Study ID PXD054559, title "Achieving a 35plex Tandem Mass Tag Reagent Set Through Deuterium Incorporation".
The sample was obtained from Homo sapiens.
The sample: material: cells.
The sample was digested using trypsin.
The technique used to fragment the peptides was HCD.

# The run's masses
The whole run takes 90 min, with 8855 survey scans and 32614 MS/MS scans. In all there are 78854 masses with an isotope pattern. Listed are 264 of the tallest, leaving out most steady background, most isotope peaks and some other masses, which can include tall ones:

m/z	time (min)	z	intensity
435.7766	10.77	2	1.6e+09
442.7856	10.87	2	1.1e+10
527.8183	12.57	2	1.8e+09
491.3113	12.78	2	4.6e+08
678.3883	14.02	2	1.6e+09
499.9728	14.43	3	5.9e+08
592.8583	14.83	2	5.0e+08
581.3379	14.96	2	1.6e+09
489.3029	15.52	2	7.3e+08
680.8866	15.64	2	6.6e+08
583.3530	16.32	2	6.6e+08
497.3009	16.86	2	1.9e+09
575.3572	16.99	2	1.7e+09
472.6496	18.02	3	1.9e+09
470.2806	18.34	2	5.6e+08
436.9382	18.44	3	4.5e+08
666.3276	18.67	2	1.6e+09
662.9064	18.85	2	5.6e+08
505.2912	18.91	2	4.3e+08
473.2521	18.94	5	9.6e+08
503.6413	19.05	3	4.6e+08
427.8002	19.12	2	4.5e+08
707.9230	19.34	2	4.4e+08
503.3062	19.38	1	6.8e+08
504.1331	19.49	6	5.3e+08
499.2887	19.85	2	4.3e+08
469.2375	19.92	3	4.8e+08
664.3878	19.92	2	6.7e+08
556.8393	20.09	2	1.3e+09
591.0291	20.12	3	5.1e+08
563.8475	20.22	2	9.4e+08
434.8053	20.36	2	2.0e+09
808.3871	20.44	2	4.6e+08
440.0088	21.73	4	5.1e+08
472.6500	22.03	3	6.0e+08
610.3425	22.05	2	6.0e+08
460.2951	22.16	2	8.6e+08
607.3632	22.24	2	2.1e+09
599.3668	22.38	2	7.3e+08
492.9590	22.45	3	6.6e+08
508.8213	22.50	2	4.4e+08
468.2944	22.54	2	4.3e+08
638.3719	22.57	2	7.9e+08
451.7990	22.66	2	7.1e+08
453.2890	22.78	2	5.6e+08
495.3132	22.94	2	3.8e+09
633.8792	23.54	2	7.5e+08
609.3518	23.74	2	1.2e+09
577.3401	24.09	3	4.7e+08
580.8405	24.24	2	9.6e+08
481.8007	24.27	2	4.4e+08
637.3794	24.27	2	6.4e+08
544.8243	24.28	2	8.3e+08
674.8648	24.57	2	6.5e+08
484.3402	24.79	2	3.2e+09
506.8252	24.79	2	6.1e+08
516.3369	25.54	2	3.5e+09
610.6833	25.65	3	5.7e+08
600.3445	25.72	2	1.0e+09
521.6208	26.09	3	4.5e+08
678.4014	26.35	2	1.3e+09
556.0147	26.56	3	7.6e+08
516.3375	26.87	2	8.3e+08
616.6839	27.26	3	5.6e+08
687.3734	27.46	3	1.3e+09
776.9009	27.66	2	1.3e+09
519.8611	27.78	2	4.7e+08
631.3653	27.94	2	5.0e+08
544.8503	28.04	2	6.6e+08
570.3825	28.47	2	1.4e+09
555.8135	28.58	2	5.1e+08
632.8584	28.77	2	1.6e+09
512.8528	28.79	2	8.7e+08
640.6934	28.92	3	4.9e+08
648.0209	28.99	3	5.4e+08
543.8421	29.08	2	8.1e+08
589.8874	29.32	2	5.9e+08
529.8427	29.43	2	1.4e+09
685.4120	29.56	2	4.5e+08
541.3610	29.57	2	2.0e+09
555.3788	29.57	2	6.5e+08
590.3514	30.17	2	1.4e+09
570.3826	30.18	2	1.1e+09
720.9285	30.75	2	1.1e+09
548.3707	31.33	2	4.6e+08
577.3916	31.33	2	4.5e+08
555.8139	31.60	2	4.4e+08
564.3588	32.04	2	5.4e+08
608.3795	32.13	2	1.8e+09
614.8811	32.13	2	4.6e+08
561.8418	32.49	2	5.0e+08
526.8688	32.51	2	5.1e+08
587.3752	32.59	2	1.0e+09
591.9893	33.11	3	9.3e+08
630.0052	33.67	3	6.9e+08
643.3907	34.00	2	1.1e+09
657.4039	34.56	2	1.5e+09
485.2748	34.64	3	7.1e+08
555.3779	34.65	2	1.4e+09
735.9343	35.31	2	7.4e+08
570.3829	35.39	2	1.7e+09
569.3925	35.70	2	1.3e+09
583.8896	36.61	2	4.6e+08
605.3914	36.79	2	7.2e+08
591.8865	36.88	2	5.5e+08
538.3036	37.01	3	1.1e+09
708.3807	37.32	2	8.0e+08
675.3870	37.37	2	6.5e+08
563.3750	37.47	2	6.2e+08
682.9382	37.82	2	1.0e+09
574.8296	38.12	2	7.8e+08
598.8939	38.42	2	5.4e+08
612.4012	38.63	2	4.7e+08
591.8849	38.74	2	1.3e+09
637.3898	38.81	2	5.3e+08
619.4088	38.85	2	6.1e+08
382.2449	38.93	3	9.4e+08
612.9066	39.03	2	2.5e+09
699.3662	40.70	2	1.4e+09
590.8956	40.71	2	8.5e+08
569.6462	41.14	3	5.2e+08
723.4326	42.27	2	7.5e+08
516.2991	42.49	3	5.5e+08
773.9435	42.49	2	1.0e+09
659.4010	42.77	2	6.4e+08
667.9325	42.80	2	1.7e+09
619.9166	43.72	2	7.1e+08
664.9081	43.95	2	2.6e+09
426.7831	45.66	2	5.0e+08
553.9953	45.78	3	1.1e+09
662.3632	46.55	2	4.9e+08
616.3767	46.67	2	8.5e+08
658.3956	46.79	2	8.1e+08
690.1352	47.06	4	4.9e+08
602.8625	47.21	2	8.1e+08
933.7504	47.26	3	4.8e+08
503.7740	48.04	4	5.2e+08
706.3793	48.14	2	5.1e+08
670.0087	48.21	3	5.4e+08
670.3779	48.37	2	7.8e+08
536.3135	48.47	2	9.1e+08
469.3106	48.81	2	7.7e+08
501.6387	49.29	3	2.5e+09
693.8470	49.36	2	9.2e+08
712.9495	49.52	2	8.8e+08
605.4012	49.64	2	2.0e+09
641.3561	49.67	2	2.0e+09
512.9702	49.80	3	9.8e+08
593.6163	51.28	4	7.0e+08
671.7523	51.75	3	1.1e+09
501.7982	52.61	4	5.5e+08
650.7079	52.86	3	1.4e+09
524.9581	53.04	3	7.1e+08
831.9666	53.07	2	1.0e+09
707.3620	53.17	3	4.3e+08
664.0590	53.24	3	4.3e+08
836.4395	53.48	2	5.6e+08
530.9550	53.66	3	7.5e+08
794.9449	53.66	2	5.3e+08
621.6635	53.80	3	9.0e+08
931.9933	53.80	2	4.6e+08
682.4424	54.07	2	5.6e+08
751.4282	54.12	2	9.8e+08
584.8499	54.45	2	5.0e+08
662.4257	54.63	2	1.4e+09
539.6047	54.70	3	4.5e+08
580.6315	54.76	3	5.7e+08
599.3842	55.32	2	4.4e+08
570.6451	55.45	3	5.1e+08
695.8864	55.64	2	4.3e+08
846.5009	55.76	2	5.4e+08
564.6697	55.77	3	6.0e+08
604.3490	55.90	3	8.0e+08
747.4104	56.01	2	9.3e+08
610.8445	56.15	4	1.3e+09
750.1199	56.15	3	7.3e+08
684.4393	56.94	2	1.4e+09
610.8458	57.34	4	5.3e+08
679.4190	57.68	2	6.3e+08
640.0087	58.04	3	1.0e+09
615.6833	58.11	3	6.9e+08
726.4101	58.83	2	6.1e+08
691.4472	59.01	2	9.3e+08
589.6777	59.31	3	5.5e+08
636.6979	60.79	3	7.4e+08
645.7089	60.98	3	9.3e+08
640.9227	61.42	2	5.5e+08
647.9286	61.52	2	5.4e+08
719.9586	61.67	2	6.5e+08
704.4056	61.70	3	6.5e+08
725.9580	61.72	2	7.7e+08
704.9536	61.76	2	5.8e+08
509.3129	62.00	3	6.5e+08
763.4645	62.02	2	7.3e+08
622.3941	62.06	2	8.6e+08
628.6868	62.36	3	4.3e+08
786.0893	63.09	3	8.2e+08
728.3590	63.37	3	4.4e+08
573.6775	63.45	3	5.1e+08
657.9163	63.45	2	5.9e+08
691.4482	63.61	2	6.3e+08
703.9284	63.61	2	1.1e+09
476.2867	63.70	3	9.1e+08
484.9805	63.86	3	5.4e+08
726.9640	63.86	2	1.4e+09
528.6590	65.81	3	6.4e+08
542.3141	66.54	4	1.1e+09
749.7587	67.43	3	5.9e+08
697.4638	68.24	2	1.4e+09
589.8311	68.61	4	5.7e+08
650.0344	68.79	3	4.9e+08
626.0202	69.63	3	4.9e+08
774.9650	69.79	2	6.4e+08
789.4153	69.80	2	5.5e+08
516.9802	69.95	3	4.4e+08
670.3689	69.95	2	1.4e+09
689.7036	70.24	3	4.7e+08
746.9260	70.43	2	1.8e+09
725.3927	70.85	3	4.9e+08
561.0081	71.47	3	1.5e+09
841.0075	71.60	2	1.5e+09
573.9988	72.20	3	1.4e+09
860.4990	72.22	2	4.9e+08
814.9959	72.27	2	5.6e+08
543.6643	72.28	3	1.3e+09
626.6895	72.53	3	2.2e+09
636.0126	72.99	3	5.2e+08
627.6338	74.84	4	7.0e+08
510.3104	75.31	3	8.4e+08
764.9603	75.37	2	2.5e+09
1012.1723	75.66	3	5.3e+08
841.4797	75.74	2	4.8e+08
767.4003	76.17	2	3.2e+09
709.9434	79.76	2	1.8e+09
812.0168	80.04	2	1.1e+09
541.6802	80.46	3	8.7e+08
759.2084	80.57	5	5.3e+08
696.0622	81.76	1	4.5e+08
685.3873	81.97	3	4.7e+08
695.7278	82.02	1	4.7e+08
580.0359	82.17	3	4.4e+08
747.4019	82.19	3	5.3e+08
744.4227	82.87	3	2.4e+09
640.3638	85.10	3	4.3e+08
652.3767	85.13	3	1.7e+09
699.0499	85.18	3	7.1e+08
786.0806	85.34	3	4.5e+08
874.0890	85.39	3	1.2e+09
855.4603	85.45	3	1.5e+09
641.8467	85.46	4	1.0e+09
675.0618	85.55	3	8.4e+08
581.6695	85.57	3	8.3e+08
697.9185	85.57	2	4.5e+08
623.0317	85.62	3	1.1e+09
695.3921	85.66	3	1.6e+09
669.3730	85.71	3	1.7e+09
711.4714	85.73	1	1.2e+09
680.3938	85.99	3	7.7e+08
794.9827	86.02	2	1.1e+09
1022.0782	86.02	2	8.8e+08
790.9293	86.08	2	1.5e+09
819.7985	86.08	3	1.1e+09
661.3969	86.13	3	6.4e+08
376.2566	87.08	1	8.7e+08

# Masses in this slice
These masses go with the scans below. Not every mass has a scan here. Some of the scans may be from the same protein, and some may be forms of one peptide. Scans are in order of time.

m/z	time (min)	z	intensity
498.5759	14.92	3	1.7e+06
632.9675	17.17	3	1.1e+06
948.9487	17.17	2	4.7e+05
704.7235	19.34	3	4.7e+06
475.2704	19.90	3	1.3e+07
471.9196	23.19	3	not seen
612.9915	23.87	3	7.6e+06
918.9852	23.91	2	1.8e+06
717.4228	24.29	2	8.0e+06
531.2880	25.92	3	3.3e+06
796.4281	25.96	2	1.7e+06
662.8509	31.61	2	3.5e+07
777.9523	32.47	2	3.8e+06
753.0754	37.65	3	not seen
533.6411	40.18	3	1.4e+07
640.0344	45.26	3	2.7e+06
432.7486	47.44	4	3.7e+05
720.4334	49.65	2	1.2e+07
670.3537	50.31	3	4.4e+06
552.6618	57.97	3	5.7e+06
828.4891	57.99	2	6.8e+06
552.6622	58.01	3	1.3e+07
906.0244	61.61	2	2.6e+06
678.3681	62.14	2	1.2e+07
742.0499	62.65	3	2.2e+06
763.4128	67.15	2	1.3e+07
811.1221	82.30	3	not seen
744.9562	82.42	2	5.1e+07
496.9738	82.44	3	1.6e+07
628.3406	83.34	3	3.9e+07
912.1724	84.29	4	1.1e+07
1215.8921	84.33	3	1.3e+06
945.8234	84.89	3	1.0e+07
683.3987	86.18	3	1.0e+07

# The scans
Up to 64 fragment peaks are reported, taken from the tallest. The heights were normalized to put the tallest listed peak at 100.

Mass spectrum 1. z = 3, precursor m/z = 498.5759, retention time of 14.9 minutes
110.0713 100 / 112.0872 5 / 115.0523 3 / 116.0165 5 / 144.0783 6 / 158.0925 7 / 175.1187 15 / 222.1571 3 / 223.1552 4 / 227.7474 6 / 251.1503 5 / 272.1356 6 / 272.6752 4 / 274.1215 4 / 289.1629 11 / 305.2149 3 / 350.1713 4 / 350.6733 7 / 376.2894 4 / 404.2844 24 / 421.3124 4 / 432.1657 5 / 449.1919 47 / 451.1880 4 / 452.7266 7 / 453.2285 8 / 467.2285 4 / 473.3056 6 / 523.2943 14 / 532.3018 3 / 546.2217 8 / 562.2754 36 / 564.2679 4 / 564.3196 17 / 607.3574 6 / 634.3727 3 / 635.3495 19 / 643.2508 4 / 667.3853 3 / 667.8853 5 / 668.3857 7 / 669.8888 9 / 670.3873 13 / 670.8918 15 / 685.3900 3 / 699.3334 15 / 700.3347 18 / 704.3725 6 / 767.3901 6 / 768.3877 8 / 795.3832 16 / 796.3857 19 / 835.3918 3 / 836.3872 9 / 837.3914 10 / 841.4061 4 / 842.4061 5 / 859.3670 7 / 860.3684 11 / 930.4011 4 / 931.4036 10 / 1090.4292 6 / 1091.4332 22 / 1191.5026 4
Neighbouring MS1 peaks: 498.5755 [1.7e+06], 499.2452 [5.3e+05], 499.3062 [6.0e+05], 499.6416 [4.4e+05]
Peptide: (tmtpro)-VC(cam)AC(cam)HLC(cam)GGR, 99%
Peaks accounted for: 110.0713 (imm H), 112.0872 (imm R-NH3), 158.0925 (y1-NH3), 175.1187 (y1), 223.1552 (int. HL-CO), 251.1503 (int. HL), 272.1356 (y3-NH3), 274.1215 (int. LC(cam)), 289.1629 (y3), 305.2149 (cleaved tag), 350.1713 (y6++), 376.2894 (a1), 404.2844 (b1), 432.1657 (y4-NH3), 449.1919 (y4), 562.2754 (y5), 564.3196 (b2), 607.3574 (a3), 635.3495 (b3), 699.3334 (y6), 767.3901 (a4), 795.3832 (b4), 859.3670 (y7), 930.4011 (y8), 1090.4292 (y9)

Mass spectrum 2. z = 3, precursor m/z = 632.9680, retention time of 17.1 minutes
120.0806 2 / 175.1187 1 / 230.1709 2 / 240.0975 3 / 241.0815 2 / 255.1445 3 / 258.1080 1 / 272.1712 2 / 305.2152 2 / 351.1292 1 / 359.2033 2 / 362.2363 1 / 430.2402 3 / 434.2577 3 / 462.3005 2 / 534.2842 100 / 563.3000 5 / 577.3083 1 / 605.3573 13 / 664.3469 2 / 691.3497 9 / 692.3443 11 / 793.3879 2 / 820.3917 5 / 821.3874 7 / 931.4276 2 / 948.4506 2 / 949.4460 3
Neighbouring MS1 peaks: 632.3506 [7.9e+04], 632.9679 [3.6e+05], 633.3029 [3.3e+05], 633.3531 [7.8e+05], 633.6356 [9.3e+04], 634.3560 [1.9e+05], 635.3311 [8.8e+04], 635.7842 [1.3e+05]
Peptide: (tmtpro)-EEEEQQEGGFASPR, 99%
Peaks accounted for: 120.0806 (imm F), 175.1187 (y1), 255.1445 (y2-NH3), 272.1712 (y2), 305.2152 (cleaved tag), 359.2033 (y3), 430.2402 (y4), 434.2577 (b1), 563.3000 (b2), 577.3083 (y5), 664.3469 (a3), 691.3497 (y7), 692.3443 (b3), 793.3879 (a4), 820.3917 (y8), 821.3874 (b4), 931.4276 (b5-H2O), 948.4506 (y9), 949.4460 (b5)

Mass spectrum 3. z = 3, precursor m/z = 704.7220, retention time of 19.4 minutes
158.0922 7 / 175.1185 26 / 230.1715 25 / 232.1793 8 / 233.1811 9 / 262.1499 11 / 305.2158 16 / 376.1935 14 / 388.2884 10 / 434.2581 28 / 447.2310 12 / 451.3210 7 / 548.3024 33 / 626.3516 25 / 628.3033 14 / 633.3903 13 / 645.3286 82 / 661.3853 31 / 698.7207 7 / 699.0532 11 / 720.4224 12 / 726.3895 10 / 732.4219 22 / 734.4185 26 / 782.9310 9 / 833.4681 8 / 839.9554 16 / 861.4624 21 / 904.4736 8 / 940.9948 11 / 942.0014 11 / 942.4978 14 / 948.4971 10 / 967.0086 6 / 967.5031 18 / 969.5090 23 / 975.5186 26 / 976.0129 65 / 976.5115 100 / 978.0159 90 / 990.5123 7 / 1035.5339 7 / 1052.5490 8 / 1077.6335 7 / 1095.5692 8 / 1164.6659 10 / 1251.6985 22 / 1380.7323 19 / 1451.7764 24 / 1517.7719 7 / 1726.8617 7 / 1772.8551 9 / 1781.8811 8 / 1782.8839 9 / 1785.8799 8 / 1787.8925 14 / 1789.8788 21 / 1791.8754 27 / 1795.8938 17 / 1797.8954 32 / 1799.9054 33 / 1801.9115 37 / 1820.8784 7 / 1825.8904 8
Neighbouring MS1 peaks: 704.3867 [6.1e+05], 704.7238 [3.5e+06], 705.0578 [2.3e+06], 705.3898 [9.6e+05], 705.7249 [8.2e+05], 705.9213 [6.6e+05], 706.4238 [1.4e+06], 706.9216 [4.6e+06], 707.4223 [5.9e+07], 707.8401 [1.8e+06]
Peptide: (tmtpro)-ENLAESSK(tmtpro)PTAGGSR, 99%
Peaks accounted for: 158.0922 (y1-NH3), 175.1185 (y1), 262.1499 (y2), 305.2158 (cleaved tag), 376.1935 (y4), 434.2581 (b1), 447.2310 (y5), 548.3024 (b2), 626.3516 (y10++), 628.3033 (y7-NH3), 633.3903 (a3), 645.3286 (y7), 661.3853 (b3), 698.7207 (p-H2O+++), 699.0532 (p-NH3+++), 726.3895 (y12++), 732.4219 (b4), 734.4185 (b8++), 833.4681 (b10++), 839.9554 (y14++), 861.4624 (b5), 948.4971 (b6), 1035.5339 (b7), 1077.6335 (y8), 1164.6659 (y9), 1251.6985 (y10), 1380.7323 (y11), 1451.7764 (y12)

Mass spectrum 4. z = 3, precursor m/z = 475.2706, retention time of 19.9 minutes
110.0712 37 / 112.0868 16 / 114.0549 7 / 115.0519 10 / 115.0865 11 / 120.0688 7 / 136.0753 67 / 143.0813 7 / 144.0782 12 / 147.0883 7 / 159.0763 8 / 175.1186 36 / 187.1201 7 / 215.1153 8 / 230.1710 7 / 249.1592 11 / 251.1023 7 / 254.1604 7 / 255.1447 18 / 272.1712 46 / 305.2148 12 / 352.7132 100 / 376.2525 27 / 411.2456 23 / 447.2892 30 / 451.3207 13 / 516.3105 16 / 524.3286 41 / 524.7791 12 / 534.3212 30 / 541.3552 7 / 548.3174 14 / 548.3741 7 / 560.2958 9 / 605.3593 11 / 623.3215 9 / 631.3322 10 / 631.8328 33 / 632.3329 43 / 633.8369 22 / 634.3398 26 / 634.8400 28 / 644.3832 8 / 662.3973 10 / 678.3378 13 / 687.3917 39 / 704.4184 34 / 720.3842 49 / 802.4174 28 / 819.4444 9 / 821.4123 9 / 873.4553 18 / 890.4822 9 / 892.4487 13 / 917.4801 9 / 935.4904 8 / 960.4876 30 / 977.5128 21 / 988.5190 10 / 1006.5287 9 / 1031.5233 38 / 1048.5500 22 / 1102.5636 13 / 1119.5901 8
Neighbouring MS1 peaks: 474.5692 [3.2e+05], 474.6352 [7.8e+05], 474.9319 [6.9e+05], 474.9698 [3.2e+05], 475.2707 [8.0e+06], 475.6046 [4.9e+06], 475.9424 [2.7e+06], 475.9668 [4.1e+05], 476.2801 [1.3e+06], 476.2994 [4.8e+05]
Peptide: (tmtpro)-AASADYLRPR, 99%
Peaks accounted for: 112.0868 (imm R-NH3), 136.0753 (imm Y), 159.0763 (int. AS), 175.1186 (y1), 254.1604 (y2-H2O), 255.1447 (y2-NH3), 272.1712 (y2), 305.2148 (cleaved tag), 352.7132 (y5++), 376.2525 (b1), 411.2456 (y3-NH3), 447.2892 (b2), 516.3105 (b3-H2O), 524.3286 (y4-NH3), 524.7791 (y9++), 534.3212 (b3), 541.3552 (y4), 605.3593 (b4), 687.3917 (y5-NH3), 704.4184 (y5), 720.3842 (b5), 802.4174 (y6-NH3), 819.4444 (y6), 873.4553 (y7-NH3), 890.4822 (y7), 960.4876 (y8-NH3), 977.5128 (y8), 1031.5233 (y9-NH3), 1048.5500 (y9)

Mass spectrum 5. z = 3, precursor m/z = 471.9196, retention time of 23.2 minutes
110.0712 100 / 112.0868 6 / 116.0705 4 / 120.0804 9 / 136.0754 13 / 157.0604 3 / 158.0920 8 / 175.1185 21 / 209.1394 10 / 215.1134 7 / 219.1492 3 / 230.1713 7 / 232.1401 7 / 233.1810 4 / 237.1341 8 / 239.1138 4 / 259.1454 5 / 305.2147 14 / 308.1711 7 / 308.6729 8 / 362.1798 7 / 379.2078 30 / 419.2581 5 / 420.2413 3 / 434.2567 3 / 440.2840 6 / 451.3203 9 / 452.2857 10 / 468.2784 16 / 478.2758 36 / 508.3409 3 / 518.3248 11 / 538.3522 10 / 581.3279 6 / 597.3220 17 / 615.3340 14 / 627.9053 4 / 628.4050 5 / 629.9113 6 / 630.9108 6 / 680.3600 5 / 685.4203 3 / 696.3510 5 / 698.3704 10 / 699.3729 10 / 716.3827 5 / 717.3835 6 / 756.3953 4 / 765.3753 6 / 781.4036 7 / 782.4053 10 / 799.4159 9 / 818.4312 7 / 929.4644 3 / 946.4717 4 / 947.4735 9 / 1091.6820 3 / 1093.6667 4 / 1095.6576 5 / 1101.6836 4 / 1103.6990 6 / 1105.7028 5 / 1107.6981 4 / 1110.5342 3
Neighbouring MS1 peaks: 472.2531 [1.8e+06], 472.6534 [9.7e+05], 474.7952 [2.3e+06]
Peptide: (tmtpro)-YETTHVFGR, 99%
Peaks accounted for: 110.0712 (imm H), 112.0868 (imm R-NH3), 120.0804 (imm F), 136.0754 (imm Y), 158.0920 (y1-NH3), 175.1185 (y1), 209.1394 (int. HV-CO), 215.1134 (y2-NH3), 232.1401 (y2), 237.1341 (int. HV), 239.1138 (int. TH), 305.2147 (cleaved tag), 308.1711 (y5++), 362.1798 (y3-NH3), 379.2078 (y3), 440.2840 (a1), 468.2784 (b1), 478.2758 (y4), 597.3220 (b2), 615.3340 (y5), 680.3600 (b3-H2O), 698.3704 (b3), 716.3827 (y6), 781.4036 (b4-H2O), 799.4159 (b4), 946.4717 (y8)

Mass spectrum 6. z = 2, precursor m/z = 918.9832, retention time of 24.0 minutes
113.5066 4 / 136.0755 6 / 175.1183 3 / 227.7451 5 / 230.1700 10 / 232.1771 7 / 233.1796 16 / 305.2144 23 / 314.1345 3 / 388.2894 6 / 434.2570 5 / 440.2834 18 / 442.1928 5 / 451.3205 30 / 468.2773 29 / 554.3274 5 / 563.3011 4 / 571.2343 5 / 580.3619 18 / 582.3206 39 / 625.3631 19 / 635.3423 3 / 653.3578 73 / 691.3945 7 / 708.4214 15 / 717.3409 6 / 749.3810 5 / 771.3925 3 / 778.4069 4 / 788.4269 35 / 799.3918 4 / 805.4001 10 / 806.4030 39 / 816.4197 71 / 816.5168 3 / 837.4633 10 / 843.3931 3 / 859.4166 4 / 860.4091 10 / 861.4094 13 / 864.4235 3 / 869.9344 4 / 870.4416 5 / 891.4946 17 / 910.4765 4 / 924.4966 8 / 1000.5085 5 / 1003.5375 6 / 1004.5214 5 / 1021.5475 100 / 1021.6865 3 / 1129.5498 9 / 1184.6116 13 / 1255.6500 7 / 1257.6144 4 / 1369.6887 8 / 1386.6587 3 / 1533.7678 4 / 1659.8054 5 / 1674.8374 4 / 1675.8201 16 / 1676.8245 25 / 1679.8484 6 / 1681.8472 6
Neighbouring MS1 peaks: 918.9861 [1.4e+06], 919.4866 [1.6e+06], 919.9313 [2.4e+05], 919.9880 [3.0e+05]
Peptide: (tmtpro)-YNAYPSEQEK(tmtpro), 99%
Peaks accounted for: 136.0755 (imm Y), 305.2144 (cleaved tag), 314.1345 (int. PSE), 440.2834 (a1), 442.1928 (int. PSEQ), 451.3205 (y1), 468.2773 (b1), 554.3274 (a2), 571.2343 (int. PSEQE), 580.3619 (y2), 582.3206 (b2), 625.3631 (a3), 635.3423 (b3-H2O), 653.3578 (b3), 691.3945 (y3-NH3), 708.4214 (y3), 788.4269 (a4), 799.3918 (b4-NH3), 816.4197 (b4), 837.4633 (y4), 910.4765 (p-NH3++), 924.4966 (y5), 1000.5085 (b6), 1003.5375 (y6-H2O), 1004.5214 (y6-NH3), 1021.5475 (y6), 1129.5498 (b7), 1184.6116 (y7), 1255.6500 (y8), 1257.6144 (b8), 1369.6887 (y9), 1386.6587 (b9)

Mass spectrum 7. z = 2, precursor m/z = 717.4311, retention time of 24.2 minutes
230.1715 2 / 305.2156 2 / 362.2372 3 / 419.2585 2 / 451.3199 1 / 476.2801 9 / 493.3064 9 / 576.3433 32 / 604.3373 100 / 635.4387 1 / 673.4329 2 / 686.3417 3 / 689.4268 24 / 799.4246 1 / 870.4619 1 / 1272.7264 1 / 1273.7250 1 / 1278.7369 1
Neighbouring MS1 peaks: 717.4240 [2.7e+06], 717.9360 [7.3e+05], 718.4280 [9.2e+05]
Peptide: (tmtpro)-EHDIAIK(tmtpro), 85%
Peaks accounted for: 305.2156 (cleaved tag), 451.3199 (y1), 635.4387 (y3), 686.3417 (b3), 799.4246 (b4), 870.4619 (b5)

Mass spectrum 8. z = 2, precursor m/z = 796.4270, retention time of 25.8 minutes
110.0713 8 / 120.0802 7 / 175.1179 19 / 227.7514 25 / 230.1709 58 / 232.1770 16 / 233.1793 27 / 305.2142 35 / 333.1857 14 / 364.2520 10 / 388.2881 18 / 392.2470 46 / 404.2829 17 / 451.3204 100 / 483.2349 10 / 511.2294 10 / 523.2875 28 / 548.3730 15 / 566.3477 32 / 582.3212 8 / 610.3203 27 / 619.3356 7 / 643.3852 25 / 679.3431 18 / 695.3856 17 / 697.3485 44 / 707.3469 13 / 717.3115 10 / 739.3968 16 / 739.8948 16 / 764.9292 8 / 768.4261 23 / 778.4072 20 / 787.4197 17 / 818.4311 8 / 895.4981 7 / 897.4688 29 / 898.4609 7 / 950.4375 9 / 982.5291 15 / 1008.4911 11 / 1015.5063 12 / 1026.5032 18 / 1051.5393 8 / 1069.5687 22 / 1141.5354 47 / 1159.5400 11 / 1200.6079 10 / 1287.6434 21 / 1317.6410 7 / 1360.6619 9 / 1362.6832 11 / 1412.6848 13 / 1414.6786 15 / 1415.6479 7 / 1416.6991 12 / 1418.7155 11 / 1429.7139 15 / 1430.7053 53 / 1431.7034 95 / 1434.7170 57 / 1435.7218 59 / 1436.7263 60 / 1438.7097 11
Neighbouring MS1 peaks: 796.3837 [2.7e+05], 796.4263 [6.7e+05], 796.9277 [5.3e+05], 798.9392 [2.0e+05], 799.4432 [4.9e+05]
Peptide: (tmtpro)-SMSSVTEDK(tmtpro), 99%
Peaks accounted for: 305.2142 (cleaved tag), 364.2520 (a1), 392.2470 (b1), 451.3204 (y1), 523.2875 (b2), 566.3477 (y2), 582.3212 (a3), 610.3203 (b3), 679.3431 (b4-H2O), 695.3856 (y3), 697.3485 (b4), 778.4072 (b5-H2O), 787.4197 (p-H2O++), 895.4981 (y5), 897.4688 (b6), 982.5291 (y6), 1008.4911 (b7-H2O), 1026.5032 (b7), 1069.5687 (y7), 1141.5354 (b8), 1200.6079 (y8)

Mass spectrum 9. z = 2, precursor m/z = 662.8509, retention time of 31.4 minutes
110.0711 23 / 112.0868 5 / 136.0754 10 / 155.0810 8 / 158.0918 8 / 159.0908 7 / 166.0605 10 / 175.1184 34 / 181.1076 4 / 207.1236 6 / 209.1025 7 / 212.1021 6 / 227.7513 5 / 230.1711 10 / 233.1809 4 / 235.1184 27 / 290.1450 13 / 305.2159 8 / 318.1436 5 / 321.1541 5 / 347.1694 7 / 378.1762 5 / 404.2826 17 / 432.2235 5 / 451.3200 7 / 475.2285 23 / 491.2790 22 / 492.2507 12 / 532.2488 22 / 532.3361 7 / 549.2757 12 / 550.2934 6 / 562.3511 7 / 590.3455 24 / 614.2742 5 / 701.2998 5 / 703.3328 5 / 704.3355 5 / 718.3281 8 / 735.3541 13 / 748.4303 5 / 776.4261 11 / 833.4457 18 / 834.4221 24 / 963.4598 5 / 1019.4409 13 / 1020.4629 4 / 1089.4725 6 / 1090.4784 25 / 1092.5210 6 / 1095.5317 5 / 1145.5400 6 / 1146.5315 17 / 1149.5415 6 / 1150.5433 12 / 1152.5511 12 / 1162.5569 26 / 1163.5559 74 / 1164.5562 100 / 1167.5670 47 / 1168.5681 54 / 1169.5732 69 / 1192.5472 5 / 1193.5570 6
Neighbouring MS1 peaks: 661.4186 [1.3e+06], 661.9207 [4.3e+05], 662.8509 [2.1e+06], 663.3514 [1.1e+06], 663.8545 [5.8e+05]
Peptide: (tmtpro)-GEVWGPGYR, 99%
Peaks accounted for: 112.0868 (imm R-NH3), 136.0754 (imm Y), 158.0918 (y1-NH3), 159.0908 (imm W), 175.1184 (y1), 212.1021 (int. GPG), 305.2159 (cleaved tag), 318.1436 (int. PGY), 321.1541 (y2-NH3), 378.1762 (y3-NH3), 475.2285 (y4-NH3), 491.2790 (b2), 492.2507 (y4), 532.2488 (y5-NH3), 549.2757 (y5), 562.3511 (a3), 590.3455 (b3), 718.3281 (y6-NH3), 735.3541 (y6), 748.4303 (a4), 776.4261 (b4), 833.4457 (b5), 834.4221 (y7), 963.4598 (y8)

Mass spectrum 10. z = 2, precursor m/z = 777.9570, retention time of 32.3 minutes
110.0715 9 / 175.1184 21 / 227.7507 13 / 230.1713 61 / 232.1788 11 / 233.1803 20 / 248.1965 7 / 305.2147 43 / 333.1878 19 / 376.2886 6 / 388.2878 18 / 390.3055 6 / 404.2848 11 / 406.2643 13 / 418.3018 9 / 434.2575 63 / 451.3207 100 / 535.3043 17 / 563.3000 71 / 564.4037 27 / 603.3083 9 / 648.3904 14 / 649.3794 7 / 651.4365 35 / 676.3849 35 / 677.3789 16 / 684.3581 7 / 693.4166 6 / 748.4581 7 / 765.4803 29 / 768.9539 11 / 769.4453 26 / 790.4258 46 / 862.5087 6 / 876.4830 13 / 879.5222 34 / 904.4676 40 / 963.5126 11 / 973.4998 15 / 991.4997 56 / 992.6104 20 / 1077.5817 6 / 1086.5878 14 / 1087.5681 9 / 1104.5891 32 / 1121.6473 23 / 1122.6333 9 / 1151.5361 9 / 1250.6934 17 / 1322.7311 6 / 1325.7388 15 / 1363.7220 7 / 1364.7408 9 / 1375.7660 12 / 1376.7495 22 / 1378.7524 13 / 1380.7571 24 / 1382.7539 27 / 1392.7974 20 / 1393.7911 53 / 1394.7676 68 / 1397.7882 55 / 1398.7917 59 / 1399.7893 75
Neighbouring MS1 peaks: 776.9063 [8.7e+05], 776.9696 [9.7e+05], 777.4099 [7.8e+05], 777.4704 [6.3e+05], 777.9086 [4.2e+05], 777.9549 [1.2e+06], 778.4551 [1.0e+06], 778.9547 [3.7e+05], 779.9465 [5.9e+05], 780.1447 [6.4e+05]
Peptide: (tmtpro)-EELNNSLK(tmtpro), 90%
Peaks accounted for: 305.2147 (cleaved tag), 406.2643 (a1), 434.2575 (b1), 451.3207 (y1), 535.3043 (a2), 563.3000 (b2), 564.4037 (y2), 648.3904 (a3), 651.4365 (y3), 676.3849 (b3), 748.4581 (y4-NH3), 765.4803 (y4), 768.9539 (p-H2O++), 769.4453 (p-NH3++), 790.4258 (b4), 879.5222 (y5), 904.4676 (b5), 963.5126 (a6), 973.4998 (b6-H2O), 991.4997 (b6), 992.6104 (y6), 1087.5681 (b7-NH3), 1104.5891 (b7), 1121.6473 (y7)

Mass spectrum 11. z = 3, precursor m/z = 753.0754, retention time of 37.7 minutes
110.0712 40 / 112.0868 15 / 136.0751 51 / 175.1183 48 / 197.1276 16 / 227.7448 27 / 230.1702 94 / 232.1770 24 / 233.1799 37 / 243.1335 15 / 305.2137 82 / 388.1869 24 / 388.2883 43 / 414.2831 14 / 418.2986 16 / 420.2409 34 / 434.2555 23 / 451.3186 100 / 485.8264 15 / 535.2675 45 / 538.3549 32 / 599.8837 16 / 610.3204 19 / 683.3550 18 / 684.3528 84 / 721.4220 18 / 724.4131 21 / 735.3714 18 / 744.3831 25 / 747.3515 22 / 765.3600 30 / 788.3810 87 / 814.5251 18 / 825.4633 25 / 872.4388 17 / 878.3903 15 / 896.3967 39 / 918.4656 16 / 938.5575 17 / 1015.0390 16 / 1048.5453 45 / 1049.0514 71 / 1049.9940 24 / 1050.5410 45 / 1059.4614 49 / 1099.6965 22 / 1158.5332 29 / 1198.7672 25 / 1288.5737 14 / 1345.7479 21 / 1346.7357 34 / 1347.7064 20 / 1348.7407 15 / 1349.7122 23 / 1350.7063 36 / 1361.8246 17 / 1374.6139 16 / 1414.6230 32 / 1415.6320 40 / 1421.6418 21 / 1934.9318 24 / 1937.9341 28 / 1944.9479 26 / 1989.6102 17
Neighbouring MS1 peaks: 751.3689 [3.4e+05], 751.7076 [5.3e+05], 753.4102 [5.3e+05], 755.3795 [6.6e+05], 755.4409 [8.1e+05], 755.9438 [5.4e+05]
Peptide: (tmtpro)-DDETMYVESK(tmtpro)K(tmtpro), 99%
Peaks accounted for: 136.0751 (imm Y), 305.2137 (cleaved tag), 420.2409 (b1), 451.3186 (y1), 485.8264 (y3++), 535.2675 (b2), 599.8837 (y5++), 747.3515 (b4-H2O), 765.3600 (b4), 878.3903 (b5-H2O), 896.3967 (b5), 1059.4614 (b6), 1099.6965 (y4), 1158.5332 (b7), 1198.7672 (y5), 1361.8246 (y6), 1374.6139 (b9)

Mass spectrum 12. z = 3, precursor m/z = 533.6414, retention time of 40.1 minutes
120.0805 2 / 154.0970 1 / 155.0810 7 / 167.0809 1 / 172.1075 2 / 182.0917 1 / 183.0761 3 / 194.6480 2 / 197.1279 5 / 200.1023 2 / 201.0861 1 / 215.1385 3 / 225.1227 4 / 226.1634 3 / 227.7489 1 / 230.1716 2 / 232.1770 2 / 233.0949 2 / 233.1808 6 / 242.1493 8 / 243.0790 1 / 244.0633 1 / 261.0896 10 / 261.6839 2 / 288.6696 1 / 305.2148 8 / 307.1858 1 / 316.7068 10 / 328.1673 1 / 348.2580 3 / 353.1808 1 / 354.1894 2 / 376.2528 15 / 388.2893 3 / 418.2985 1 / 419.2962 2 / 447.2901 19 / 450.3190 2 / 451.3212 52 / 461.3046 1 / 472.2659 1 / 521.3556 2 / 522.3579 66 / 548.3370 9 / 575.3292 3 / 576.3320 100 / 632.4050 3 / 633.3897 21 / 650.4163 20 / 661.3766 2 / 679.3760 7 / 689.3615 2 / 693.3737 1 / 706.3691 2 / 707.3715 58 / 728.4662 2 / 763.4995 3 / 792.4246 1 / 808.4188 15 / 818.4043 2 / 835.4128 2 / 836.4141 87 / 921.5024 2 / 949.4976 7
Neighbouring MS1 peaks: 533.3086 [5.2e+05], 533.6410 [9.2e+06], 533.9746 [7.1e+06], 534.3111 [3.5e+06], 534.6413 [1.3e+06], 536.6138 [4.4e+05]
Peptide: (tmtpro)-AAEMELQAK(tmtpro), 99%
Peaks accounted for: 172.1075 (int. QA-CO), 183.0761 (int. AE-H2O), 200.1023 (int. QA), 201.0861 (int. AE), 226.1634 (y1++), 233.0949 (int. EM-CO), 242.1493 (int. LQ), 243.0790 (int. EM-H2O), 261.0896 (int. EM), 261.6839 (y2++), 305.2148 (cleaved tag), 348.2580 (a1), 376.2528 (b1), 419.2962 (a2), 447.2901 (b2), 451.3212 (y1), 522.3579 (y2), 548.3370 (a3), 576.3320 (b3), 632.4050 (y3-H2O), 633.3897 (y3-NH3), 650.4163 (y3), 679.3760 (a4), 689.3615 (b4-H2O), 707.3715 (b4), 763.4995 (y4), 808.4188 (a5), 818.4043 (b5-H2O), 836.4141 (b5), 921.5024 (a6), 949.4976 (b6)

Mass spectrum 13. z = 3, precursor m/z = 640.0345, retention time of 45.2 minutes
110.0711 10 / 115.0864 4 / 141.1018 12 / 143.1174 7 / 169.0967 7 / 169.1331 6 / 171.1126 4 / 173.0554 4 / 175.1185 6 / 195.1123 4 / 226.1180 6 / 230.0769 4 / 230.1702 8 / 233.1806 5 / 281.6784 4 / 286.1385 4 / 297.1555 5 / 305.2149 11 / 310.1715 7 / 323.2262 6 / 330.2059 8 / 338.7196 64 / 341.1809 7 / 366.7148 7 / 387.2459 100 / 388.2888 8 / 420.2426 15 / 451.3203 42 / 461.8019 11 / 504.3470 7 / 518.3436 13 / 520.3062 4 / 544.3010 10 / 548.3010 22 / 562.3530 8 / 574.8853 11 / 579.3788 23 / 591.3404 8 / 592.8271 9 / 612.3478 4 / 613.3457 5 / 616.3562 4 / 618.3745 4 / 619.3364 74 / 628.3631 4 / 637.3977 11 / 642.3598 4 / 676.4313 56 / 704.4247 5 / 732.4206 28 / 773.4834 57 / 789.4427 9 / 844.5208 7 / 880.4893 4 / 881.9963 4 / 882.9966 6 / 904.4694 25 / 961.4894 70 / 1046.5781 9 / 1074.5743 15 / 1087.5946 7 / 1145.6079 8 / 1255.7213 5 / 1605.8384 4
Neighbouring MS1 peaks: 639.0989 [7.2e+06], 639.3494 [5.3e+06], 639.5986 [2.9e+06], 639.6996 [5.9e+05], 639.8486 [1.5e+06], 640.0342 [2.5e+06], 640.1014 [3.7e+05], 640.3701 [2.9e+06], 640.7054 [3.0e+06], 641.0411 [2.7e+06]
Peptide: (tmtpro)-DQALGDGIAPPQK(tmtpro), 99%
Peaks accounted for: 141.1018 (int. AP-CO), 143.1174 (int. LG-CO), 169.0967 (int. AP), 171.1126 (int. LG), 173.0554 (int. GD), 195.1123 (int. PP), 226.1180 (int. PQ), 230.0769 (int. GDG), 281.6784 (y2-NH3++), 286.1385 (int. LGD), 305.2149 (cleaved tag), 330.2059 (y3-NH3++), 338.7196 (y3++), 387.2459 (y4++), 420.2426 (b1), 451.3203 (y1), 520.3062 (a2), 548.3010 (b2), 562.3530 (y2-NH3), 579.3788 (y2), 591.3404 (a3), 619.3364 (b3), 676.4313 (y3), 704.4247 (a4), 732.4206 (b4), 773.4834 (y4), 789.4427 (b5), 844.5208 (y5), 904.4694 (b6), 961.4894 (b7), 1046.5781 (a8), 1074.5743 (b8), 1145.6079 (b9)

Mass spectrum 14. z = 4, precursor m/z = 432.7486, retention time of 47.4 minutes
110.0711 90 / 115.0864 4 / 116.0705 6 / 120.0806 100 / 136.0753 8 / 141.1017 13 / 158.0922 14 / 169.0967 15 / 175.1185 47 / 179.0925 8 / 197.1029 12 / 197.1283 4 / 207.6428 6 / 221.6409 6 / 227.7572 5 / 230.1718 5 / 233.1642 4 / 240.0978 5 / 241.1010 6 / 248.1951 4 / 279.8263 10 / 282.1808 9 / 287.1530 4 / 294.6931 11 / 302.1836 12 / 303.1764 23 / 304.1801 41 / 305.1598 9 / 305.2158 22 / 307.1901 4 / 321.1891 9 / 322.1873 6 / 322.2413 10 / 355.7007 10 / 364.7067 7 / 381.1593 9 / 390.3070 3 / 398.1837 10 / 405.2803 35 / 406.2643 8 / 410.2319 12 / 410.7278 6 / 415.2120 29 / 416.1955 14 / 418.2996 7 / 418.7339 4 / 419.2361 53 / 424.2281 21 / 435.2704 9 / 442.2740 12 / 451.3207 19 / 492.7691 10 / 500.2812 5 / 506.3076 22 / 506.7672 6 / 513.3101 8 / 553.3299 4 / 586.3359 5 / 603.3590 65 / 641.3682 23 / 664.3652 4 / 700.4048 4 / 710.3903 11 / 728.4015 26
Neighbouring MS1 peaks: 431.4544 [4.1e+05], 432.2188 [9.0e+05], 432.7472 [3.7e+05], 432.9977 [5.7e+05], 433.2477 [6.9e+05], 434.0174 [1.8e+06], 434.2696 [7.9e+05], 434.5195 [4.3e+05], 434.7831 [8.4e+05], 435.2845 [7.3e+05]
Peptide: (tmtpro)-HAQSHFIPALFR, 99%
Peaks accounted for: 110.0711 (imm H), 120.0806 (imm F), 141.1017 (int. PA-CO), 158.0922 (y1-NH3), 169.0967 (int. PA), 175.1185 (y1), 221.6409 (b1++), 282.1808 (int. IPA), 302.1836 (y5++), 305.1598 (y2-NH3), 305.2158 (cleaved tag), 321.1891 (b3++), 322.1873 (y2), 355.7007 (b4-H2O++), 364.7067 (b4++), 424.2281 (b5-H2O++), 435.2704 (y3), 442.2740 (b1), 506.3076 (y4), 506.7672 (b6++), 513.3101 (b2), 586.3359 (y5-NH3), 603.3590 (y5), 641.3682 (b3), 700.4048 (a4), 710.3903 (b4-H2O), 728.4015 (b4)

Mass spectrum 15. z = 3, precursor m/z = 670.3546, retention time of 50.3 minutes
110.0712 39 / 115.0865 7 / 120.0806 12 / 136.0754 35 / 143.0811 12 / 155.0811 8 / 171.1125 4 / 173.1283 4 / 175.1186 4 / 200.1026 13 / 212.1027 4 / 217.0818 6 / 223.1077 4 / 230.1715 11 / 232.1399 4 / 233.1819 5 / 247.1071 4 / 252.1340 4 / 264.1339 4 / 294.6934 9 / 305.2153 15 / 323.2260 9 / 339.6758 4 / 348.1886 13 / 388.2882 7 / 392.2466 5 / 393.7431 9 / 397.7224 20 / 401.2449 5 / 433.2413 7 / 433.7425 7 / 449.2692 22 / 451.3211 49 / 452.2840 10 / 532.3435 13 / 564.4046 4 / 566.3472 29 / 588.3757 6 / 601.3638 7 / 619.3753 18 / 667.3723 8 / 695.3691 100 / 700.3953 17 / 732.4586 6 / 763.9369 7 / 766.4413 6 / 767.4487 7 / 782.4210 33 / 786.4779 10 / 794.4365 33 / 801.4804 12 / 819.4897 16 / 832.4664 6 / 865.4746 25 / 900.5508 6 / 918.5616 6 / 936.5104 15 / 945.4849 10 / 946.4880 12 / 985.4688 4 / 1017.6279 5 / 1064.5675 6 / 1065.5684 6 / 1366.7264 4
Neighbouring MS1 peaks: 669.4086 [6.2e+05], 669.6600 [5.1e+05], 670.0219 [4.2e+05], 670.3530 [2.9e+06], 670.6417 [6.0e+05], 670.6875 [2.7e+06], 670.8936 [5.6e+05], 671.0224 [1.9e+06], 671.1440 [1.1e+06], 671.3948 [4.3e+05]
Peptide: (tmtpro)-FNEVAAQYSEDK(tmtpro), 99%
Peaks accounted for: 115.0865 (int. AA-CO), 120.0806 (imm F), 136.0754 (imm Y), 143.0811 (int. AA), 171.1125 (int. VA), 200.1026 (int. AQ), 217.0818 (int. SE), 305.2153 (cleaved tag), 451.3211 (y1), 452.2840 (b1), 566.3472 (y2), 667.3723 (a3), 695.3691 (b3), 766.4413 (a4), 782.4210 (y4), 794.4365 (b4), 865.4746 (b5), 936.5104 (b6), 945.4849 (y5), 946.4880 (y5 M+1), 1064.5675 (b7), 1065.5684 (b7 M+1)

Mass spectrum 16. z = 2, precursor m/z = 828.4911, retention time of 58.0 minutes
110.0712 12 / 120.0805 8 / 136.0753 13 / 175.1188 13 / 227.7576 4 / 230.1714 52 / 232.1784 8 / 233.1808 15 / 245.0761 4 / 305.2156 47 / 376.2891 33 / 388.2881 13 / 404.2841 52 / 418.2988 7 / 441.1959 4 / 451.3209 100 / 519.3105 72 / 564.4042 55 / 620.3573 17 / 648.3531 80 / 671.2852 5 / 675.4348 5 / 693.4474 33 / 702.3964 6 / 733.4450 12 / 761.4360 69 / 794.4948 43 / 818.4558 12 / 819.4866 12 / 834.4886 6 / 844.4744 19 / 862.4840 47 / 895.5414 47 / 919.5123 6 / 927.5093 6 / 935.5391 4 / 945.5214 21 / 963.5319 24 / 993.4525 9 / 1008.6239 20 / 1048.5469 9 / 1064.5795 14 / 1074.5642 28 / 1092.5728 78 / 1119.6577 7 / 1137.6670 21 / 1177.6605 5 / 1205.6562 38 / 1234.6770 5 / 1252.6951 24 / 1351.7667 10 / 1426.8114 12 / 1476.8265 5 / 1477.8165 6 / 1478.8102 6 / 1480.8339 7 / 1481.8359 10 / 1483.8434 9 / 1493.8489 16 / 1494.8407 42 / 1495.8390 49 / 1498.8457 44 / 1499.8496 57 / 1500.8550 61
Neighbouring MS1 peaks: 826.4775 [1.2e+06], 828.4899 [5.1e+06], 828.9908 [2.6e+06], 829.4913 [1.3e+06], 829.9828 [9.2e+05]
Peptide: (tmtpro)-VDELTTEIK(tmtpro), 99%
Peaks accounted for: 245.0761 (int. DE), 305.2156 (cleaved tag), 376.2891 (a1), 404.2841 (b1), 451.3209 (y1), 519.3105 (b2), 564.4042 (y2), 620.3573 (a3), 648.3531 (b3), 675.4348 (y3-H2O), 693.4474 (y3), 733.4450 (a4), 761.4360 (b4), 794.4948 (y4), 819.4866 (p-H2O++), 834.4886 (a5), 844.4744 (b5-H2O), 862.4840 (b5), 895.5414 (y5), 935.5391 (a6), 945.5214 (b6-H2O), 963.5319 (b6), 1008.6239 (y6), 1064.5795 (a7), 1074.5642 (b7-H2O), 1092.5728 (b7), 1119.6577 (y7-H2O), 1137.6670 (y7), 1177.6605 (a8), 1205.6562 (b8), 1234.6770 (y8-H2O), 1252.6951 (y8)

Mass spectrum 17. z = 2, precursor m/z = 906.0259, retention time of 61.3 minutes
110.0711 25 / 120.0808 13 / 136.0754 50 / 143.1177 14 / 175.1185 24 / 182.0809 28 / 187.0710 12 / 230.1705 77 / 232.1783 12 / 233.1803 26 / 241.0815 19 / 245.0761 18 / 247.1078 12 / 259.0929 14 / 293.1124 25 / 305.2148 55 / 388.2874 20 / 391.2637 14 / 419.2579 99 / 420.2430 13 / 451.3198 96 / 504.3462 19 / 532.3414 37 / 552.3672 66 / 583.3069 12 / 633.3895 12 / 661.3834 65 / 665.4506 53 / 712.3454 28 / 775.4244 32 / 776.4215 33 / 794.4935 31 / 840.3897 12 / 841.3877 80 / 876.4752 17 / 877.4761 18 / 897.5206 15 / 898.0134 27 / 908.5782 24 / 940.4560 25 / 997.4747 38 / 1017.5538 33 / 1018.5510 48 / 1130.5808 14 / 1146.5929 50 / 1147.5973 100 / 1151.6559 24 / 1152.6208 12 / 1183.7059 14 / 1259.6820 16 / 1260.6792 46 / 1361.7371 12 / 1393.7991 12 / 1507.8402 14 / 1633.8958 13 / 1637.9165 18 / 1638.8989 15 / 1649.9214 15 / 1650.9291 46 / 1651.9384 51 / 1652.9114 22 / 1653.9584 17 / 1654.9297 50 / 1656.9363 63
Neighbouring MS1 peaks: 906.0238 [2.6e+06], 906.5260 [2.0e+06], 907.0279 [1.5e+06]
Peptide: (tmtpro)-NLENELELTK(tmtpro), 99%
Peaks accounted for: 305.2148 (cleaved tag), 391.2637 (a1), 419.2579 (b1), 451.3198 (y1), 504.3462 (a2), 532.3414 (b2), 552.3672 (y2), 633.3895 (a3), 661.3834 (b3), 665.4506 (y3), 775.4244 (b4), 794.4935 (y4), 1017.5538 (b6), 1146.5929 (b7), 1259.6820 (b8)

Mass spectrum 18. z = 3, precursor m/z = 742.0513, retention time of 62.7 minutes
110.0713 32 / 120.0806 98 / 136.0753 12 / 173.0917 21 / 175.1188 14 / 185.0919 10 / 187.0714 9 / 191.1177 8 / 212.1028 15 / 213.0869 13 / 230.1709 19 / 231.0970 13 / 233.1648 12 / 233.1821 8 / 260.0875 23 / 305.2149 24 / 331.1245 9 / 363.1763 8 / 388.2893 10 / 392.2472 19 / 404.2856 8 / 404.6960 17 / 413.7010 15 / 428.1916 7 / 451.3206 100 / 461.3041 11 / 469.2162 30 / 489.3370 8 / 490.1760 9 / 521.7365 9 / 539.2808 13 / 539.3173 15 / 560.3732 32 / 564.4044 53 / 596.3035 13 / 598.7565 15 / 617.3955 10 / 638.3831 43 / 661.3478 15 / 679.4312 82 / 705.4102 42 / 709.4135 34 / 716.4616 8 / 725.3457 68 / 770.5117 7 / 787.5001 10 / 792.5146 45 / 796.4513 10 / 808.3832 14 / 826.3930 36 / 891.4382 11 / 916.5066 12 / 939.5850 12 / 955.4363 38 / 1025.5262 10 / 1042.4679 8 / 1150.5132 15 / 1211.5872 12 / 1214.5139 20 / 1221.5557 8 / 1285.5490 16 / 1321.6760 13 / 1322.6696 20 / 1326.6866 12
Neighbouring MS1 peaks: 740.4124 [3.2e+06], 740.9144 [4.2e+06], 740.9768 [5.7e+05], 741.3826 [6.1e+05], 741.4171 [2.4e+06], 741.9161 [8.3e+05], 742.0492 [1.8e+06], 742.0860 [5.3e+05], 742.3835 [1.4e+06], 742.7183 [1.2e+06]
Peptide: (tmtpro)-SM(ox)GETESGDAFLDLK(tmtpro), 99%
Peaks accounted for: 120.0806 (imm F), 187.0714 (int. GE), 213.0869 (int. ET-H2O), 231.0970 (int. ET), 260.0875 (int. SGD), 305.2149 (cleaved tag), 331.1245 (int. SGDA), 392.2472 (b1), 451.3206 (y1), 539.2808 (b2), 564.4044 (y2), 596.3035 (b3), 661.3478 (b4-CH4SO), 679.4312 (y3), 725.3457 (b4), 792.5146 (y4), 808.3832 (b5-H2O), 826.3930 (b5), 891.4382 (b6-CH4SO), 939.5850 (y5), 955.4363 (b6), 1042.4679 (b7), 1150.5132 (b9-CH4SO), 1214.5139 (b9), 1221.5557 (b10-CH4SO), 1285.5490 (b10)

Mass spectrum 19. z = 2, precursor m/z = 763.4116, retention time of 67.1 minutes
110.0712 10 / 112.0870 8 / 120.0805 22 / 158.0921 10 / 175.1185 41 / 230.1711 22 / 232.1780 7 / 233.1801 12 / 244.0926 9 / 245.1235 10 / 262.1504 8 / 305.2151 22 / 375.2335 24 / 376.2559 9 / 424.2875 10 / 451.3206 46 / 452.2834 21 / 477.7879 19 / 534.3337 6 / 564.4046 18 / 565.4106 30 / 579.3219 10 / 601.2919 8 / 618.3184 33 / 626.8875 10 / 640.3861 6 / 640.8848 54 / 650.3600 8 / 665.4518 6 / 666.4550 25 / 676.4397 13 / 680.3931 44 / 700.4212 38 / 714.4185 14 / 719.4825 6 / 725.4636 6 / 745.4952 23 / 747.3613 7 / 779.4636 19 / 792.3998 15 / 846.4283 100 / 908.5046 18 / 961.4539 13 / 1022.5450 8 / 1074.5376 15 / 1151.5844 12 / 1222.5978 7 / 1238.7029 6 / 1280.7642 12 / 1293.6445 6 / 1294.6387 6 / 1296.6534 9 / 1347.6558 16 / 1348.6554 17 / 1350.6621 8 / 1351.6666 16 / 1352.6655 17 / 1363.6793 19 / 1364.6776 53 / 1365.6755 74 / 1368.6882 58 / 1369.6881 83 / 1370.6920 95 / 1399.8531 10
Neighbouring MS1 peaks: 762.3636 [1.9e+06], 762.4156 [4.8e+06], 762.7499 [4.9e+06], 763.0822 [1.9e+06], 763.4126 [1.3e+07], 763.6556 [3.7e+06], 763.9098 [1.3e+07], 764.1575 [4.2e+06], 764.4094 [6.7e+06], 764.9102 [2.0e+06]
Peptide: (tmtpro)-FLDVENELSR, 99%
Peaks accounted for: 112.0870 (imm R-NH3), 120.0805 (imm F), 158.0921 (y1-NH3), 175.1185 (y1), 245.1235 (y2-NH3), 262.1504 (y2), 305.2151 (cleaved tag), 375.2335 (y3), 424.2875 (a1), 452.2834 (b1), 601.2919 (y5-NH3), 618.3184 (y5), 680.3931 (b3), 747.3613 (y6), 779.4636 (b4), 846.4283 (y7), 908.5046 (b5), 961.4539 (y8), 1022.5450 (b6), 1074.5376 (y9), 1151.5844 (b7)

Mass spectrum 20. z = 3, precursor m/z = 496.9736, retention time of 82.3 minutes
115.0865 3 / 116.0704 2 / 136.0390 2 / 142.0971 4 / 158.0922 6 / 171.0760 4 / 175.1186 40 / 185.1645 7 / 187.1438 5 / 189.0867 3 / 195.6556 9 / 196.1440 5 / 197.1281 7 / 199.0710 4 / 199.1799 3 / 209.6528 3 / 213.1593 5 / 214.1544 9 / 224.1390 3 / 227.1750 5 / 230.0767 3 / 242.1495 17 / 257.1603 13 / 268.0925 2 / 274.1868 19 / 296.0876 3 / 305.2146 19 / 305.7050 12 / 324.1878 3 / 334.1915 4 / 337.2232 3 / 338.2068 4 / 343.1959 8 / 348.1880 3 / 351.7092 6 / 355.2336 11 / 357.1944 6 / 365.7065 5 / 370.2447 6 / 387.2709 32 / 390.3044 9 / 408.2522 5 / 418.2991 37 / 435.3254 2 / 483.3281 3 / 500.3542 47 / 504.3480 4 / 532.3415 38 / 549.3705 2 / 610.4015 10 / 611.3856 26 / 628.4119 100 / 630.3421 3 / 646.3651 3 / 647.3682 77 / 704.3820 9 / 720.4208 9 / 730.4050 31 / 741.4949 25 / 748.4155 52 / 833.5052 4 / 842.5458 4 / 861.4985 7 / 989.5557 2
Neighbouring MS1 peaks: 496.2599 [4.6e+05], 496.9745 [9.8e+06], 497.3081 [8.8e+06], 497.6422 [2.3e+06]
Peptide: (tmtpro)-LNDTIQLLVR, 99%
Peaks accounted for: 158.0922 (y1-NH3), 175.1186 (y1), 185.1645 (int. LV-CO), 199.1799 (int. LL-CO), 213.1593 (int. LV), 214.1544 (int. IQ-CO), 227.1750 (int. LL), 230.0767 (int. ND), 242.1495 (int. IQ), 257.1603 (y2-NH3), 274.1868 (y2), 305.2146 (cleaved tag), 343.1959 (int. TIQ), 355.2336 (int. IQL), 370.2447 (y3-NH3), 387.2709 (y3), 390.3044 (a1), 418.2991 (b1), 483.3281 (y4-NH3), 500.3542 (y4), 504.3480 (a2), 532.3415 (b2), 611.3856 (y5-NH3), 628.4119 (y5), 630.3421 (b3-NH3), 647.3682 (b3), 720.4208 (a4), 730.4050 (b4-H2O), 741.4949 (y6), 748.4155 (b4), 833.5052 (a5), 842.5458 (y7), 861.4985 (b5), 989.5557 (b6)

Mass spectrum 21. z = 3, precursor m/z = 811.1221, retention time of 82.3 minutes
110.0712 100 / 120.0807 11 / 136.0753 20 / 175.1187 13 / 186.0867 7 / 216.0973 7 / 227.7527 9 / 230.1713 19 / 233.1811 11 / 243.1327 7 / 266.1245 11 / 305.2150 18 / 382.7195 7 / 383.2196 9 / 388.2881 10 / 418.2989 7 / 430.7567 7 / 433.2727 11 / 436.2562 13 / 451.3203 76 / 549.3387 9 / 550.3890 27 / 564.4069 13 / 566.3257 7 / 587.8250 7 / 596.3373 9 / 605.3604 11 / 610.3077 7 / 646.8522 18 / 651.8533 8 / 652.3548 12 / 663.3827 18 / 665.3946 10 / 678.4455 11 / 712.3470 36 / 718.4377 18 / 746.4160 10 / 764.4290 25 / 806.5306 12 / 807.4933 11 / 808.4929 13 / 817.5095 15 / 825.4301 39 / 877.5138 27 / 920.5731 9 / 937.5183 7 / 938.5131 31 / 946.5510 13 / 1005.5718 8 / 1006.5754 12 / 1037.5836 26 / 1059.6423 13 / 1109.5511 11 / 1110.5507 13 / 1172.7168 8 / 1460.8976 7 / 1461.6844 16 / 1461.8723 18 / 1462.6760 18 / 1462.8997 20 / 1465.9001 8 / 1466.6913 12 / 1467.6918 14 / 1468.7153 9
Peptide: (tmtpro)-MLNTLQTNAGYLEQVK(tmtpro), 99%
Peaks accounted for: 136.0753 (imm Y), 305.2150 (cleaved tag), 436.2562 (b1), 451.3203 (y1), 549.3387 (b2), 550.3890 (y2), 663.3827 (b3), 678.4455 (y3), 746.4160 (b4-H2O), 764.4290 (b4), 807.4933 (y4), 877.5138 (b5), 920.5731 (y5), 1005.5718 (b6)
Apparently also in the isolation window: (tmtpro)-QTALVELLK(tmtpro), charge 2, m/z 812.02; its peaks: 564.4069 (y2), 605.3604 (b3), 718.4377 (b4), 806.5306 (y4), 817.5095 (b5), 946.5510 (b6), 1059.6423 (b7), 1172.7168 (b8)

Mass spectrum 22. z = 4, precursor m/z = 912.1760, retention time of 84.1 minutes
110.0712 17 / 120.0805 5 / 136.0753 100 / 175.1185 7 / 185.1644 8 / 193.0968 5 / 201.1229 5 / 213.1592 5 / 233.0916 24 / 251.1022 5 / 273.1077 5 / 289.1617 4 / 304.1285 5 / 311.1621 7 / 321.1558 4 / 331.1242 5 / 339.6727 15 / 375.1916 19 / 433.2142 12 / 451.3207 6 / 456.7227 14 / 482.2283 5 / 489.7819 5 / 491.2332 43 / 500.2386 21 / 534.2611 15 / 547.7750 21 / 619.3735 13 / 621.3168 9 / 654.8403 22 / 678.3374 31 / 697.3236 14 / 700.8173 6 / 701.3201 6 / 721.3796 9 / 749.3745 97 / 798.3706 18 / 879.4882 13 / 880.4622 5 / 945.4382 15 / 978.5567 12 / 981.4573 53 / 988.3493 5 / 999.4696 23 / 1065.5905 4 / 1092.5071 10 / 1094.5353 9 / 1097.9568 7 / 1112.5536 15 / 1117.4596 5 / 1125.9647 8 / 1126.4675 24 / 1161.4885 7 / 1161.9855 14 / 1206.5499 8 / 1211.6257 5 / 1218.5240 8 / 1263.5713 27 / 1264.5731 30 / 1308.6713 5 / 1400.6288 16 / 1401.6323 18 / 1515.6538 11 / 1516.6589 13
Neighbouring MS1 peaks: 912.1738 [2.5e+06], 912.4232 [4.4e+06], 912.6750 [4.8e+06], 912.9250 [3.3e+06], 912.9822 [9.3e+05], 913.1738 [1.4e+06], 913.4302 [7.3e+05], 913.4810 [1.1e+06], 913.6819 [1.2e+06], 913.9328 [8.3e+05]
Peptide: (tmtpro)-SNDGAYSLVLAGGYEDDVDHGNFFTYTGSGGR, 99%
Peaks accounted for: 110.0712 (imm H), 120.0805 (imm F), 136.0753 (imm Y), 175.1185 (y1), 185.1644 (int. LV-CO), 201.1229 (int. SL), 213.1592 (int. LV), 233.0916 (int. YS-H2O), 251.1022 (int. YS), 289.1617 (y3), 433.2142 (y5), 534.2611 (y6), 621.3168 (b3), 678.3374 (b4), 697.3236 (y7), 700.8173 (y13++), 701.3201 (y13++ M+1), 721.3796 (a5), 749.3745 (b5), 798.3706 (y8), 945.4382 (y9), 981.4573 (b7-H2O), 999.4696 (b7), 1092.5071 (y10), 1094.5353 (b8-H2O), 1112.5536 (b8), 1117.4596 (y21-NH3++), 1125.9647 (y21++), 1161.4885 (y22++), 1161.9855 (y22++ M+1), 1206.5499 (y11), 1211.6257 (b9), 1263.5713 (y12), 1264.5731 (y12 M+1), 1400.6288 (y13), 1401.6323 (y13 M+1), 1515.6538 (y14), 1516.6589 (y14 M+1)

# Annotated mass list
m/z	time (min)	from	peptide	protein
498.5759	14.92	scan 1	(tmtpro)-VC(cam)AC(cam)HLC(cam)GGR	UHRF1
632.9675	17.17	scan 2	(tmtpro)-EEEEQQEGGFASPR	UHRF1
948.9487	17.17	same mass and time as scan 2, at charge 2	(tmtpro)-EEEEQQEGGFASPR	UHRF1
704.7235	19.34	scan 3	(tmtpro)-ENLAESSK(tmtpro)PTAGGSR	CENPF
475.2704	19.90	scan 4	(tmtpro)-AASADYLRPR	EIF4ENIF1
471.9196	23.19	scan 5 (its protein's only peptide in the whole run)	(tmtpro)-YETTHVFGR	KAT2A (rests on one peptide)
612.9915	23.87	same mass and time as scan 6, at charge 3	(tmtpro)-YNAYPSEQEK(tmtpro)	TGIF1 (or a close relative)
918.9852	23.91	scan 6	(tmtpro)-YNAYPSEQEK(tmtpro)	TGIF1 (or a close relative)
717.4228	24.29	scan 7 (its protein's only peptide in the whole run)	(tmtpro)-EHDIAIK(tmtpro)	CDC27 (rests on one peptide)
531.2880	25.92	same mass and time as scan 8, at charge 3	(tmtpro)-SMSSVTEDK(tmtpro)	KRIT1
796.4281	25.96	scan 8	(tmtpro)-SMSSVTEDK(tmtpro)	KRIT1
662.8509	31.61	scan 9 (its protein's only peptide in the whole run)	(tmtpro)-GEVWGPGYR	TRIP6 (rests on one peptide)
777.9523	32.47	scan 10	(tmtpro)-EELNNSLK(tmtpro)	CENPF
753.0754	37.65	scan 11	(tmtpro)-DDETMYVESK(tmtpro)K(tmtpro)	ARPC2
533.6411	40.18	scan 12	(tmtpro)-AAEMELQAK(tmtpro)	TGIF1
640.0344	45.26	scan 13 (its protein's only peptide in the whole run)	(tmtpro)-DQALGDGIAPPQK(tmtpro)	USP42 (rests on one peptide)
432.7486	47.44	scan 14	(tmtpro)-HAQSHFIPALFR	KRIT1
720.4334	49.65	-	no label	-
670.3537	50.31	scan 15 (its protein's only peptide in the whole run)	(tmtpro)-FNEVAAQYSEDK(tmtpro)	PIN4 (rests on one peptide)
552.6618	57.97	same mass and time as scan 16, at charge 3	(tmtpro)-VDELTTEIK(tmtpro)	CENPF
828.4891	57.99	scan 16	(tmtpro)-VDELTTEIK(tmtpro)	CENPF
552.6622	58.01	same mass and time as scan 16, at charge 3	(tmtpro)-VDELTTEIK(tmtpro)	CENPF
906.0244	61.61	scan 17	(tmtpro)-NLENELELTK(tmtpro)	CENPF
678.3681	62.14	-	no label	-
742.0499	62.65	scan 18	(tmtpro)-SM(ox)GETESGDAFLDLK(tmtpro)	EIF4ENIF1
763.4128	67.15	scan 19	(tmtpro)-FLDVENELSR	CENPF
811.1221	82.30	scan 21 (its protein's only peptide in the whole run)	(tmtpro)-MLNTLQTNAGYLEQVK(tmtpro)	FPGS (rests on one peptide)
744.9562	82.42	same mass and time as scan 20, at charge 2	(tmtpro)-LNDTIQLLVR	UHRF1
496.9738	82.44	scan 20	(tmtpro)-LNDTIQLLVR	UHRF1
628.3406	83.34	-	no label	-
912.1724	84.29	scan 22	(tmtpro)-SNDGAYSLVLAGGYEDDVDHGNFFTYTGSGGR	UHRF1
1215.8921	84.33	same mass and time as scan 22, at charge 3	(tmtpro)-SNDGAYSLVLAGGYEDDVDHGNFFTYTGSGGR	UHRF1
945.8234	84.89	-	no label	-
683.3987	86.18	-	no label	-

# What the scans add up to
- Scans 1, 2, 20 and 22: 4 peptides of E3 ubiquitin-protein ligase UHRF1 (UHRF1, Q96T88). These scans cover residues 65-74, 315-324, 453-484 and 628-641 of its 793 residues.
- Scans 3, 10, 16, 17 and 19: 5 peptides of Centromere protein F (CENPF, P49454). These scans cover residues 1897-1906, 2592-2601, 2754-2761, 2836-2844 and 3030-3044 of its 3114 residues.
- Scans 4 and 18: 2 peptides of Eukaryotic translation initiation factor 4E transporter (EIF4ENIF1, Q9NRA8). These scans cover residues 5-19 and 575-584 of its 985 residues.
- Scans 6 and 12: 2 peptides of Homeobox protein TGIF1 (TGIF1, Q15583). These scans cover residues 188-197 and 390-398 of its 401 residues. 1 of the peptides could also come from a close relative.
- Scans 8 and 14: 2 peptides of Krev interaction trapped protein 1 (KRIT1, O00522). These scans cover residues 168-179 and 274-282 of its 736 residues.